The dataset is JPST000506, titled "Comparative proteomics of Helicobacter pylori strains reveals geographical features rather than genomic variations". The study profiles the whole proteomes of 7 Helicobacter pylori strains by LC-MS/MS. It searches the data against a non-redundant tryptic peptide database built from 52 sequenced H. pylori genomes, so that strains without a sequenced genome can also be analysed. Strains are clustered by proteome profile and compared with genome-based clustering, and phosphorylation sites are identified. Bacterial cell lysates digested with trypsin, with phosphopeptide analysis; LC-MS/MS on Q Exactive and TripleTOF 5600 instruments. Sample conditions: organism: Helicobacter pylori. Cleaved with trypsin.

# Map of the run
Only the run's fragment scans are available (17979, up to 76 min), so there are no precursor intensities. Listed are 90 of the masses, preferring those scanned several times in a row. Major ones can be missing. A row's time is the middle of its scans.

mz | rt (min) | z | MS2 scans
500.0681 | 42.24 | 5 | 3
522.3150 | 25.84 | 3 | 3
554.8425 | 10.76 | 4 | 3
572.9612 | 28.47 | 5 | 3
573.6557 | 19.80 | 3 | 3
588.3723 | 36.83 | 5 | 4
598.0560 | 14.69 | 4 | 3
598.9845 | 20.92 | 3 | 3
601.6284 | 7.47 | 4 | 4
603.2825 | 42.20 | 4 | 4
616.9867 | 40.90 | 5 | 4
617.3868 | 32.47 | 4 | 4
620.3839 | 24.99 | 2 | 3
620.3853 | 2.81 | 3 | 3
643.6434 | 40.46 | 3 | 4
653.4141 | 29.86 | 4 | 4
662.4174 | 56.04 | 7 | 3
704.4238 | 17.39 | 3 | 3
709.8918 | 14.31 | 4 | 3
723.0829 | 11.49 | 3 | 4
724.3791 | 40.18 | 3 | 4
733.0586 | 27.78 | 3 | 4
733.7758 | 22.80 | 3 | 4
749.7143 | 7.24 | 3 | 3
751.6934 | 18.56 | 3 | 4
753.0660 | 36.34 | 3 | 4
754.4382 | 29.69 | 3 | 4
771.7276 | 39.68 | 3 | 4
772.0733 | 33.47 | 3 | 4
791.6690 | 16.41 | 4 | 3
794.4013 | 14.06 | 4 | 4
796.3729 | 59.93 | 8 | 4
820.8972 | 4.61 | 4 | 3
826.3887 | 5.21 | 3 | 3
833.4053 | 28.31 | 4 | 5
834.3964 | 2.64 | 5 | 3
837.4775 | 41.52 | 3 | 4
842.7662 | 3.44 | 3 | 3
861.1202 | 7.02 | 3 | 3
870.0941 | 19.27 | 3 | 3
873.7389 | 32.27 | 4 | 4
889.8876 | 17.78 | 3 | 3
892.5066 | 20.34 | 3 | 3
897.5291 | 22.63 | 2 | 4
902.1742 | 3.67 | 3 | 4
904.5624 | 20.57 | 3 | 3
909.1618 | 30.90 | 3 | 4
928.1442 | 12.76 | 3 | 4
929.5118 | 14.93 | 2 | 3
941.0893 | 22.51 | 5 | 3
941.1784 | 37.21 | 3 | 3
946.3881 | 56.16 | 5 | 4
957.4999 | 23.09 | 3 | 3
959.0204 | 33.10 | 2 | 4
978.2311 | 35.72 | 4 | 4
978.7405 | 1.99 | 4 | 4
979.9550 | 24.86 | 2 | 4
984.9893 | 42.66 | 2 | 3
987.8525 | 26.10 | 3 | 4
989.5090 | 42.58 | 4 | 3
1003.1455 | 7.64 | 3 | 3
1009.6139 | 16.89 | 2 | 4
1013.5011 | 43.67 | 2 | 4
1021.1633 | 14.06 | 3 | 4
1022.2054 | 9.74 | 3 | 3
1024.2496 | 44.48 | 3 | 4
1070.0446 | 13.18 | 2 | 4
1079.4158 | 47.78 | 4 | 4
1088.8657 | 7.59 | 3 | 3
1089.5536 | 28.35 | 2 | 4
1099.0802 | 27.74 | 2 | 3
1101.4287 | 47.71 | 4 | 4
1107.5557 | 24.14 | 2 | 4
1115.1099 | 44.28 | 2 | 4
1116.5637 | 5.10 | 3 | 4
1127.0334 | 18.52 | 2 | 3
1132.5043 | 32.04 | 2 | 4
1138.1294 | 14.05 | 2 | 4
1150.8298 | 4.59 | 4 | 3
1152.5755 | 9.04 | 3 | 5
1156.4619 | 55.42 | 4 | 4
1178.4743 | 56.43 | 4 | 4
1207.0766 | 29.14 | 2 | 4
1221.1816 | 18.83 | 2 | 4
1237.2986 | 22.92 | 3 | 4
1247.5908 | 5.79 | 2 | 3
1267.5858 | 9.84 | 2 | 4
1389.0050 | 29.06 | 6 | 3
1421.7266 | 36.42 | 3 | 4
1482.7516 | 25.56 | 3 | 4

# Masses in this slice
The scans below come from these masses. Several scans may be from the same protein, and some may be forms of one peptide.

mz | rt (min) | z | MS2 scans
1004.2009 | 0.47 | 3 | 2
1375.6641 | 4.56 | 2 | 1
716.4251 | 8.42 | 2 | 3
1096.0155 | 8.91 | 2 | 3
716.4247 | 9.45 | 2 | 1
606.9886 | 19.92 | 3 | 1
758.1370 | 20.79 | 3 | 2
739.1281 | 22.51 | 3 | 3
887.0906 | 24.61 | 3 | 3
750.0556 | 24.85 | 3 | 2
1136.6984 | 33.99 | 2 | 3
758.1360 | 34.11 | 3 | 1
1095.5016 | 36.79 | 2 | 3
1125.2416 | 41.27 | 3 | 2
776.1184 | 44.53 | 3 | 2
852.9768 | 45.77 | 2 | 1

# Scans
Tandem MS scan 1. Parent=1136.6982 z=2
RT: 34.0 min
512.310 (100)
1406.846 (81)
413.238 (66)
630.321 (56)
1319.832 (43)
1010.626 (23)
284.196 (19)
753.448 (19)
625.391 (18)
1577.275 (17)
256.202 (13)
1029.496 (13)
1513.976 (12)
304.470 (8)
Fragment assignments: 1010.626 is y9, 1319.832 is y12 +PIV, 1406.846 is y13 +S, 284.196 is b2 +[+57.0215]-II, 413.238 is b3 +E, 512.310 is b4 +V, 625.391 is b5 +L, 753.448 is b6 +Q, 256.202 is a2
Proposed peptide: [+57.0215]-IIEVLQISPIVPVVVIENIK
Reliability: toss-up, 40%

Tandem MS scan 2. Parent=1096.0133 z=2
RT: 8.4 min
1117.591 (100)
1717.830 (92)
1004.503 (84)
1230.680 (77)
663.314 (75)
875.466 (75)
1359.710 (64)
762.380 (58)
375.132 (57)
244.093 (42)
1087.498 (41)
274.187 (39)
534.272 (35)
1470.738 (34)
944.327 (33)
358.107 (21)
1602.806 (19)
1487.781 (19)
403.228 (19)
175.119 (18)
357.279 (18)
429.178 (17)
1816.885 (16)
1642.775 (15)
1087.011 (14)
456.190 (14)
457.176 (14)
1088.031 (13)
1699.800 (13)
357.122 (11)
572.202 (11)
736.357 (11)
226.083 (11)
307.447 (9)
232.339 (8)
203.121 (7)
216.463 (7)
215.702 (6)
Fragment assignments: 175.119 is y1 +R, 274.187 is y2 +V, 403.228 is y3 +E, 534.272 is y4 +M, 663.314 is y5 +E, 762.380 is y6 +V, 875.466 is y7 +L, 1004.503 is y8 +E, 1117.591 is y9 +L, 1230.680 is y10 +L, 1359.710 is y11 +E, 1487.781 is y12 +Q, 1602.806 is y13 +D, 1717.830 is y14 +D, 1816.885 is y15 +V, 244.093 is b2 +QD, 375.132 is b3 +M, 1470.738 is y12-NH3, 1699.800 is y14-H2O, 226.083 is b2-H2O, 357.122 is b3-H2O, 358.107 is b3-NH3, 456.190 is b4-H2O, 457.176 is b4-NH3, 572.202 is b5-NH3, 944.327 is b8-NH3, 1087.011 is precursor-H2O²⁺, 1087.498 is precursor-NH3²⁺
Proposed peptide: QDMVDDQELLELVEMEVR
Reliability: near certain, 99%

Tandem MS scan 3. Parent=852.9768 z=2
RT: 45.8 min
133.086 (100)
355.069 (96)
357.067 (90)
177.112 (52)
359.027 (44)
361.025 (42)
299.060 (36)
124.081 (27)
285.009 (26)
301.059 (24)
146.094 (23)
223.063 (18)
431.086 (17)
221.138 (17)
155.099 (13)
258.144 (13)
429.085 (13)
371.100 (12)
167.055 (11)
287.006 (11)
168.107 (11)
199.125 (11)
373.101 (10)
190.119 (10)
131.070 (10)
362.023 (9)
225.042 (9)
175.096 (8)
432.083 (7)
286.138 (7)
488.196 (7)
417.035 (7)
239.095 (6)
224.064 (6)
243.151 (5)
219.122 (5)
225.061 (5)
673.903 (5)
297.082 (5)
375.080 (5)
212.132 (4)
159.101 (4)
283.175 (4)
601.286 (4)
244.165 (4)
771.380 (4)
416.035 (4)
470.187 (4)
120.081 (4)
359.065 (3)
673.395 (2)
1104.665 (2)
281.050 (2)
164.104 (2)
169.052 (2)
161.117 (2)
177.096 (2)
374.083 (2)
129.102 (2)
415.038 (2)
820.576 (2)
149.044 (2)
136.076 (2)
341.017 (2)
Fragment assignments: no ion series assigned
Proposed peptide: not identified

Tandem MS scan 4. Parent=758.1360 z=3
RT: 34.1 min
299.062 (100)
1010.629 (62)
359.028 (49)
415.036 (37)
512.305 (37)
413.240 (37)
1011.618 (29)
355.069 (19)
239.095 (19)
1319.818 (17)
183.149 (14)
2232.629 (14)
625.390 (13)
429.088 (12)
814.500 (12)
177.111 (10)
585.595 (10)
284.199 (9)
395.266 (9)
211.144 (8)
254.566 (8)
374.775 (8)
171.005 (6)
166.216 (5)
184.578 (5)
Fragment assignments: 814.500 is y7, 1010.629 is y9 +PV, 1319.818 is y12 +PIV, 284.199 is b2 +[+57.0215]-II, 413.240 is b3 +E, 512.305 is b4 +V, 625.390 is b5 +L, 395.266 is internal VPVV
Proposed peptide: [+57.0215]-IIEVLQISPIVPVVVIENIK
Reliability: toss-up, 40%

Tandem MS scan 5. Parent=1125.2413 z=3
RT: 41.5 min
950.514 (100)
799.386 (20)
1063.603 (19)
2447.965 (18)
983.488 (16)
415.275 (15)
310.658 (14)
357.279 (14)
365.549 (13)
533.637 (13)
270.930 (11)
Fragment assignments: 950.514 is y8, 1063.603 is y9 +I, 799.386 is b6, 983.488 is b8 +PS
Proposed peptide: RNFSFFPSVDIVDGGTMAQQLIPLITSYEK
Reliability: toss-up, 60%

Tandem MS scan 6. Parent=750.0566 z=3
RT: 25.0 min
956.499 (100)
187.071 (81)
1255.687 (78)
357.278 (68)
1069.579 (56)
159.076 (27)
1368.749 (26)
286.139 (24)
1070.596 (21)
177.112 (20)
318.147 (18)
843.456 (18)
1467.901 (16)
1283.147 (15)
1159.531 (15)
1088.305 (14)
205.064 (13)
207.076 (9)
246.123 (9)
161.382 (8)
Fragment assignments: 956.499 is y8, 1069.579 is y9 +I, 1255.687 is y11 +SV, 1368.749 is y12 +L, 843.456 is y15²⁺ +GM[+15.9949]I, 187.071 is b2 +DA, 286.139 is b3 +V, 159.076 is a2, 205.064 is internal GM[+15.9949], 318.147 is internal GM[+15.9949]I
Proposed peptide: DAVNYGM[+15.9949]ILSVISC[+57.0215]IQHLAK
Reliability: very likely, 90%

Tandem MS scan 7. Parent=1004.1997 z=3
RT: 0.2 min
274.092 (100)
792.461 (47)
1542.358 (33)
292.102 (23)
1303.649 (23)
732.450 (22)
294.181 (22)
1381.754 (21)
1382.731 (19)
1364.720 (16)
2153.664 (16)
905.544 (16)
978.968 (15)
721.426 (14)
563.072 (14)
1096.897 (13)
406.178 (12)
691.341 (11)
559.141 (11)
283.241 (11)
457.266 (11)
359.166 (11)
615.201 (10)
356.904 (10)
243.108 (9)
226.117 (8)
Fragment assignments: 294.181 is y2 +FK, 721.426 is y6, 792.461 is y7 +A, 905.544 is y8 +L, 1381.754 is y12, 1364.720 is y12-NH3
Proposed peptide: TLPSVTGVLNQYNEIAYNQLATNIVFK
Reliability: toss-up, 60%

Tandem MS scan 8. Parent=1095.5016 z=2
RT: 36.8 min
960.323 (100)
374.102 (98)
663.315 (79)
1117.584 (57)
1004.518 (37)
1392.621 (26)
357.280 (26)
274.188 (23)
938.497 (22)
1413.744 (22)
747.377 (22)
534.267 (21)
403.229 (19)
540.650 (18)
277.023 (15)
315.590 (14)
Compared with scan 2, this peptide measures about 1.02 Da lighter. The peaks in common include scan 2's y2, y3, y4, y5, y8 and y9. Moved by the same mass: scan 2's b3 to 374.102.
Fragment assignments: 274.188 is y2 +VR, 403.229 is y3 +E, 534.267 is y4 +M, 663.315 is y5 +E, 1004.518 is y8 +ELV, 1117.584 is y9 +L, 374.102 is b3 +[-17.0265]-QDM[+15.9949], 960.323 is b8
Proposed peptide: [-17.0265]-QDM[+15.9949]VDDQELLELVEMEVR
Reliability: very likely, 90%

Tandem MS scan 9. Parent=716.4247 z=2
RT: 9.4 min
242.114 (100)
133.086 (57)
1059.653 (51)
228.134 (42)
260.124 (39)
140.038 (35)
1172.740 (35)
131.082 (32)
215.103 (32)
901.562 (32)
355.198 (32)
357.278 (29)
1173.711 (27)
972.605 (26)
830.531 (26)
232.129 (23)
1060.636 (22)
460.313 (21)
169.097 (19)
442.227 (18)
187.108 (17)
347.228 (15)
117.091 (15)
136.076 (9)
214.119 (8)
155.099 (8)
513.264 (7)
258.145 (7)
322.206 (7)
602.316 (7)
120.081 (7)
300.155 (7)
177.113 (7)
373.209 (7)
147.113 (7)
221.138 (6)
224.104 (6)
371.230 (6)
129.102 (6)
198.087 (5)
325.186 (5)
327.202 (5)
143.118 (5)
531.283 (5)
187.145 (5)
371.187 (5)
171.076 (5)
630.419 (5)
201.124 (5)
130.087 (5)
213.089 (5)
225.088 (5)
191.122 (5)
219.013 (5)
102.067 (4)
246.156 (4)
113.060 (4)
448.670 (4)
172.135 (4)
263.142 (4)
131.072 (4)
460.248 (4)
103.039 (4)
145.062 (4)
Fragment assignments: 147.113 is y1 +K, 347.228 is y3 +SL, 460.313 is y4 +L, 630.419 is y6 +AV, 830.531 is y8 +IS, 901.562 is y9 +A, 972.605 is y10 +A, 1059.653 is y11 +S, 1172.740 is y12 +L, 260.124 is b2 +[+57.0215]-TT, 373.209 is b3 +L, 460.248 is b4 +S, 531.283 is b5 +A, 602.316 is b6 +A, 129.102 is y1-H2O, 130.087 is y1-NH3, 242.114 is b2-H2O, 355.198 is b3-H2O, 442.227 is b4-H2O, 513.264 is b5-H2O, 131.082 is a1, 232.129 is a2, 201.124 is internal LS, 258.145 is internal SAV, 371.230 is internal ISAV
Proposed peptide: [+57.0215]-TTLSAAISAVLSLK
Reliability: likely, 65%

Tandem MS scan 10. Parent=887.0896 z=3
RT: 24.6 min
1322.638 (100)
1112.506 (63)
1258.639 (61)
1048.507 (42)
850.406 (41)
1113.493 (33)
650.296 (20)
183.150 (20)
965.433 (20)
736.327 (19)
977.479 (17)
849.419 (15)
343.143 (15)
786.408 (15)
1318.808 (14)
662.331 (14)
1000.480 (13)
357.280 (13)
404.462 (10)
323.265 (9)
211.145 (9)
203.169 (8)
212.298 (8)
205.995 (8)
Fragment assignments: 650.296 is y5, 850.406 is y7 +SL, 965.433 is y8 +D, 1112.506 is y9 +F, 1322.638 is y11 +PI, 736.327 is b6, 849.419 is b7 +I, 977.479 is b8 +Q, 786.408 is y7-CH4SO, 1048.507 is y9-CH4SO, 1258.639 is y11-CH4SO, 183.150 is internal PI-CO, 211.145 is internal PI
Proposed peptide: ITNEMFIQMTQPIFDSLM[+15.9949]NVDR
Reliability: very likely, 90%

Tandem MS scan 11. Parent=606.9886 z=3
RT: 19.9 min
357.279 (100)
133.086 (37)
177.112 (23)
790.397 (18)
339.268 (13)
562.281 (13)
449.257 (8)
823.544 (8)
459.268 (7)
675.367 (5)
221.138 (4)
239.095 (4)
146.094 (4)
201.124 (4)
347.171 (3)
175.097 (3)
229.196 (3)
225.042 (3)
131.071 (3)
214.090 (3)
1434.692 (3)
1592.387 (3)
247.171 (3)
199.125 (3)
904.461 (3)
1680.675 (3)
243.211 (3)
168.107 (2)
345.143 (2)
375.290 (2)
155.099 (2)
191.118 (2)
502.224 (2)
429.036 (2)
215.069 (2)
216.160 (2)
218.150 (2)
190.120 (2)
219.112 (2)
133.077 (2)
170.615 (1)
Fragment assignments: 218.150 is y2 +AK, 562.281 is y5 +TQD, 675.367 is y6 +I, 790.397 is y7 +D, 219.112 is b2 +AF, 347.171 is b3 +Q, 201.124 is y2-NH3, 191.118 is a2
Proposed peptide: AFQIIDDLLDITQDAK
Reliability: very likely, 90%

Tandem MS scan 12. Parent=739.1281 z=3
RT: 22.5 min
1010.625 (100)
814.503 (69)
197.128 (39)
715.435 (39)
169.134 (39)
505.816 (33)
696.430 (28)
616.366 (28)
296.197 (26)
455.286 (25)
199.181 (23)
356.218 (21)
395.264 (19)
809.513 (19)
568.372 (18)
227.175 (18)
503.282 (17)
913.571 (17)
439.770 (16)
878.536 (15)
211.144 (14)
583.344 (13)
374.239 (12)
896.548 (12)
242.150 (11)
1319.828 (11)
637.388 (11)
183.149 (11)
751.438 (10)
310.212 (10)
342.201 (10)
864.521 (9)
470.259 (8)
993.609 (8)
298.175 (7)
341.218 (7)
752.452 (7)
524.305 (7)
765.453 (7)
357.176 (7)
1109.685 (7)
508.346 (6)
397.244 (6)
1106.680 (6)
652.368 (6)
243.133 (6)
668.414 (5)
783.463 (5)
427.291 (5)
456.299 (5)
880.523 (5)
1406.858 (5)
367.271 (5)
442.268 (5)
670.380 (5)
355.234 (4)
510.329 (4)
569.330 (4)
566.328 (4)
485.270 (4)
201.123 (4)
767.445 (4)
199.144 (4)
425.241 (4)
Fragment assignments: 374.239 is y3 +NIK, 503.282 is y4 +E, 616.366 is y5 +I, 715.435 is y6 +V, 814.503 is y7 +V, 913.571 is y8 +V, 1010.625 is y9 +P, 505.816 is y9²⁺, 1109.685 is y10 +V, 1319.828 is y12 +PI, 1406.858 is y13 +S, 227.175 is b2 +II, 356.218 is b3 +E, 455.286 is b4 +V, 568.372 is b5 +L, 696.430 is b6 +Q, 809.513 is b7 +I, 896.548 is b8 +S, 1106.680 is b10 +PI, 485.270 is y4-H2O, 878.536 is b8-H2O, 199.181 is a2, 427.291 is a4, 169.134 is internal VP-CO, 183.149 is internal PI-CO, 197.128 is internal VP, 199.144 is internal VV, 201.123 is internal IS, 211.144 is internal PI, 242.150 is internal LQ, 243.133 is internal IE, 296.197 is internal VPV, 298.175 is internal ISP, 310.212 is internal PIV, 341.218 is internal VLQ, 342.201 is internal IEV, 355.234 is internal LQI, 357.176 is internal IEN, 395.264 is internal VPVV, 397.244 is internal SPIV, 442.268 is internal LQIS, 470.259 is internal EVLQ, 508.346 is internal PVVVI, 637.388 is internal PVVVIE
Proposed peptide: IIEVLQISPIVPVVVIENIK
Reliability: near certain, 99%

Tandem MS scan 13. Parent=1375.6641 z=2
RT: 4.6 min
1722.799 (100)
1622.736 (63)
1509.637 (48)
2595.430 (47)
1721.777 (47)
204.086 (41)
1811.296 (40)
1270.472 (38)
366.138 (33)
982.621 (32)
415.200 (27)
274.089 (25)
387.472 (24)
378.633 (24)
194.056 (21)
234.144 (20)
Fragment assignments: 234.144 is y2 +SK, 1509.637 is y14, 1622.736 is y15 +L, 1721.777 is y16 +V
Proposed peptide: ALYDNPEILVLDEATSALDNETESK
Reliability: toss-up, 60%

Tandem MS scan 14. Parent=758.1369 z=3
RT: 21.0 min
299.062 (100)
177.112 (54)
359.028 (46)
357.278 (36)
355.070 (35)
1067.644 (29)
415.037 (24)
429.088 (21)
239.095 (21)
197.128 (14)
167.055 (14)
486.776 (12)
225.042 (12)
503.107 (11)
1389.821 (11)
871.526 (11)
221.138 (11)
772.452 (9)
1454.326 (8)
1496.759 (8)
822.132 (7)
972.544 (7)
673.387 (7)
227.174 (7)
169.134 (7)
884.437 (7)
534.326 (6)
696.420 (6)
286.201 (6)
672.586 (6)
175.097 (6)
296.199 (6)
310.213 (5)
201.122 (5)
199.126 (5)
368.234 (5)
Fragment assignments: 673.387 is y5, 772.452 is y6 +V, 871.526 is y7 +V, 1067.644 is y9 +PV, 534.326 is y9²⁺, 227.174 is b2 +II, 696.420 is b6
Proposed peptide: IIEVLQISPIVPVVVIE[+57.0215]NIK
Reliability: long shot, 30%
Alternative assignments: IIEVLQISPIVPVVVIENIK[+57.0215] - long shot, 5%
The peaks do not settle the modification site.

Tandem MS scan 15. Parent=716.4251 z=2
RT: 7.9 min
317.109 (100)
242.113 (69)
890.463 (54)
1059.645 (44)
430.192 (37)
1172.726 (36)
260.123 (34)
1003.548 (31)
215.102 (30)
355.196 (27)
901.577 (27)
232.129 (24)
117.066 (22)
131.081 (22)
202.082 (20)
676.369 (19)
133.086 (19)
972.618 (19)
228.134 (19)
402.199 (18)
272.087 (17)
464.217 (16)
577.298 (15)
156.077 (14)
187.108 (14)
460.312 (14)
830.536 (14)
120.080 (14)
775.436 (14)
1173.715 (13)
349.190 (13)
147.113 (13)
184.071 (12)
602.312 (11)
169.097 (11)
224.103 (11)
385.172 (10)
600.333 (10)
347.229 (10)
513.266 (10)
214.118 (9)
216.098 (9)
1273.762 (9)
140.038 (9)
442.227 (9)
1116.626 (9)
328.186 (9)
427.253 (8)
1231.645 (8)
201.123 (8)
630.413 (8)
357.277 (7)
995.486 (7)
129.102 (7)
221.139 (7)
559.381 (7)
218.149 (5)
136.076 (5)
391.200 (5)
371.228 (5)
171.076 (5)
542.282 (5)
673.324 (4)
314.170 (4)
Fragment assignments: 147.113 is y1 +K, 347.229 is y3 +SL, 460.312 is y4 +L, 559.381 is y5 +V, 630.413 is y6 +A, 830.536 is y8 +IS, 901.577 is y9 +A, 972.618 is y10 +A, 1059.645 is y11 +S, 1172.726 is y12 +L, 1273.762 is y13 +T, 260.123 is b2 +[+57.0215]-TT, 602.312 is b6, 129.102 is y1-H2O, 242.113 is b2-H2O, 355.196 is b3-H2O, 442.227 is b4-H2O, 513.266 is b5-H2O, 131.081 is a1, 232.129 is a2, 371.228 is internal ISAV
Proposed peptide: [+57.0215]-TTLSAAISAVLSLK
Reliability: likely, 75%

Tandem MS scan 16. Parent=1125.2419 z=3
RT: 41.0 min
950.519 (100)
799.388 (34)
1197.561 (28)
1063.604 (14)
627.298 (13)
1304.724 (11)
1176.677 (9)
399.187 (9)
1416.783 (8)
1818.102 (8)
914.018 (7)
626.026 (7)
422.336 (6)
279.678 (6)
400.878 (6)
Fragment assignments: 627.298 is y5, 950.519 is y8 +PLI, 1063.604 is y9 +I, 1176.677 is y10 +L, 799.388 is b6, 1197.561 is b10, 399.187 is internal PSVD
Proposed peptide: RNFSFFPSVDIVDGGTMAQQLIPLITSYEK
Reliability: toss-up, 60%

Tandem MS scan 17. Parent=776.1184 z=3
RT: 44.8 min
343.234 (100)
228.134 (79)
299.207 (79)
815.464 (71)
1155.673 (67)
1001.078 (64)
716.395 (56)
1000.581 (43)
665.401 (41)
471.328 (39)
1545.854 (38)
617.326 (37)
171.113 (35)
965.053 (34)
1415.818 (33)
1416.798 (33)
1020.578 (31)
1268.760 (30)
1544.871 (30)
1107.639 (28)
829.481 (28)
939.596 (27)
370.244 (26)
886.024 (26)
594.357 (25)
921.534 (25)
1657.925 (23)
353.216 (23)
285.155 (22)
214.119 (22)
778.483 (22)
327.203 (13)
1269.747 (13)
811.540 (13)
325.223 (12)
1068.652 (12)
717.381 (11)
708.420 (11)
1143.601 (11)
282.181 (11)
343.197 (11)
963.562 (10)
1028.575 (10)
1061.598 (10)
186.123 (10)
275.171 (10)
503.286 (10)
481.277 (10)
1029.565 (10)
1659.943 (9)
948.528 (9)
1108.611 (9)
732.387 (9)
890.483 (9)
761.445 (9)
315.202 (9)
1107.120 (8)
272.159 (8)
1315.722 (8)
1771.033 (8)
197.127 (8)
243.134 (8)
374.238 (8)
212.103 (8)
Fragment assignments: 343.234 is y3 +PVK, 471.328 is y4 +K, 811.540 is y7 +NIL, 939.596 is y8 +Q, 1068.652 is y9 +E, 1155.673 is y10 +S, 1268.760 is y11 +L, 1415.818 is y12 +F, 708.420 is y12²⁺, 1544.871 is y13 +E, 829.481 is y14²⁺ +L, 1771.033 is y15 +I, 886.024 is y15²⁺, 921.534 is y16²⁺ +A, 965.053 is y17²⁺ +S, 1000.581 is y18²⁺ +A, 1107.120 is y21²⁺ +GGV, 171.113 is b2 +LG, 228.134 is b3 +G, 327.203 is b4 +V, 325.223 is y3-H2O, 299.207 is a4, 197.127 is internal PV, 214.119 is internal GGV, 243.134 is internal LE, 272.159 is internal SAI, 285.155 is internal GGVA, 343.197 is internal ASAI, 503.286 is internal ILEF, 1001.078 is y18²⁺ 13C
Proposed peptide: LGGVASAILEFLSEQNILKPVK
Reliability: near certain, 99%

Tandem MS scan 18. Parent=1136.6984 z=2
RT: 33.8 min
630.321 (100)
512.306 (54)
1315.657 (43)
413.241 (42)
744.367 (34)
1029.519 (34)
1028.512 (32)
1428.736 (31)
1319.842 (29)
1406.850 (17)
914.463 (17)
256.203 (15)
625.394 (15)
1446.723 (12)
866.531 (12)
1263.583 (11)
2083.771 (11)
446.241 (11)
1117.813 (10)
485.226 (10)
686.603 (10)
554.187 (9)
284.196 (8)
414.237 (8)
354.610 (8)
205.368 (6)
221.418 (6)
Fragment assignments: 1319.842 is y12, 1406.850 is y13 +S, 284.196 is b2 +[+57.0215]-II, 413.241 is b3 +E, 512.306 is b4 +V, 625.394 is b5 +L, 866.531 is b7 +QI, 256.203 is a2
Proposed peptide: [+57.0215]-IIEVLQISPIVPVVVIENIK
Reliability: toss-up, 40%

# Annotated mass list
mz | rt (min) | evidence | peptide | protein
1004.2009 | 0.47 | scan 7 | TLPSVTGVLNQYNEIAYNQLATNIVFK (uncertain) | Multidrug transporter (A0A083YGM0), if the peptide is right
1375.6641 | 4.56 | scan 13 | ALYDNPEILVLDEATSALDNETESK (uncertain) | Multidrug transporter (A0A083YGM0), if the peptide is right
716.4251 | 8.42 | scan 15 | [+57.0215]-TTLSAAISAVLSLK (uncertain) | tuf, if the peptide is right
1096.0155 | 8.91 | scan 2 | QDMVDDQELLELVEMEVR | tuf
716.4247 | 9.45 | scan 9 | [+57.0215]-TTLSAAISAVLSLK (uncertain) | tuf, if the peptide is right
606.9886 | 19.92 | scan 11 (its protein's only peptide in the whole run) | AFQIIDDLLDITQDAK | Polyprenyl synthetase (A0A518YG99) (rests on one peptide)
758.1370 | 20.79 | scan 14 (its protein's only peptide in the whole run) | IIEVLQISPIVPVVVIE[+57.0215]NIK (only a guess) | 2-dehydro-3-deoxy-phosphogluconate aldolase (A0A2A6YNB6), if the peptide is right (rests on one peptide)
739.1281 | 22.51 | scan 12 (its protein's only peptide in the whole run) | IIEVLQISPIVPVVVIENIK | 2-dehydro-3-deoxy-phosphogluconate aldolase (A0A2A6YNB6) (rests on one peptide)
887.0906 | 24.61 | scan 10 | ITNEMFIQMTQPIFDSLM[+15.9949]NVDR | a variant or close relative of Tumor necrosis factor alpha-inducing protein (A0A1V3BF18)
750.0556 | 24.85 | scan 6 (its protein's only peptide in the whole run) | DAVNYGM[+15.9949]ILSVISC[+57.0215]IQHLAK | coaX (rests on one peptide)
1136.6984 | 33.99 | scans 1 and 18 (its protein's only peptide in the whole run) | [+57.0215]-IIEVLQISPIVPVVVIENIK (only a guess) | 2-dehydro-3-deoxy-phosphogluconate aldolase (A0A2A6YNB6), if the peptide is right (rests on one peptide)
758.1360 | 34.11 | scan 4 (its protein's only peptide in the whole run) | [+57.0215]-IIEVLQISPIVPVVVIENIK (only a guess) | 2-dehydro-3-deoxy-phosphogluconate aldolase (A0A2A6YNB6), if the peptide is right (rests on one peptide)
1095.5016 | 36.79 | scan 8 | [-17.0265]-QDM[+15.9949]VDDQELLELVEMEVR | tuf
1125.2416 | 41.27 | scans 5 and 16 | RNFSFFPSVDIVDGGTMAQQLIPLITSYEK (uncertain) | hydD, if the peptide is right
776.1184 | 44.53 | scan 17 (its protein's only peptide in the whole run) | LGGVASAILEFLSEQNILKPVK | dxs (rests on one peptide)
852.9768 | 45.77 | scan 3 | unknown | -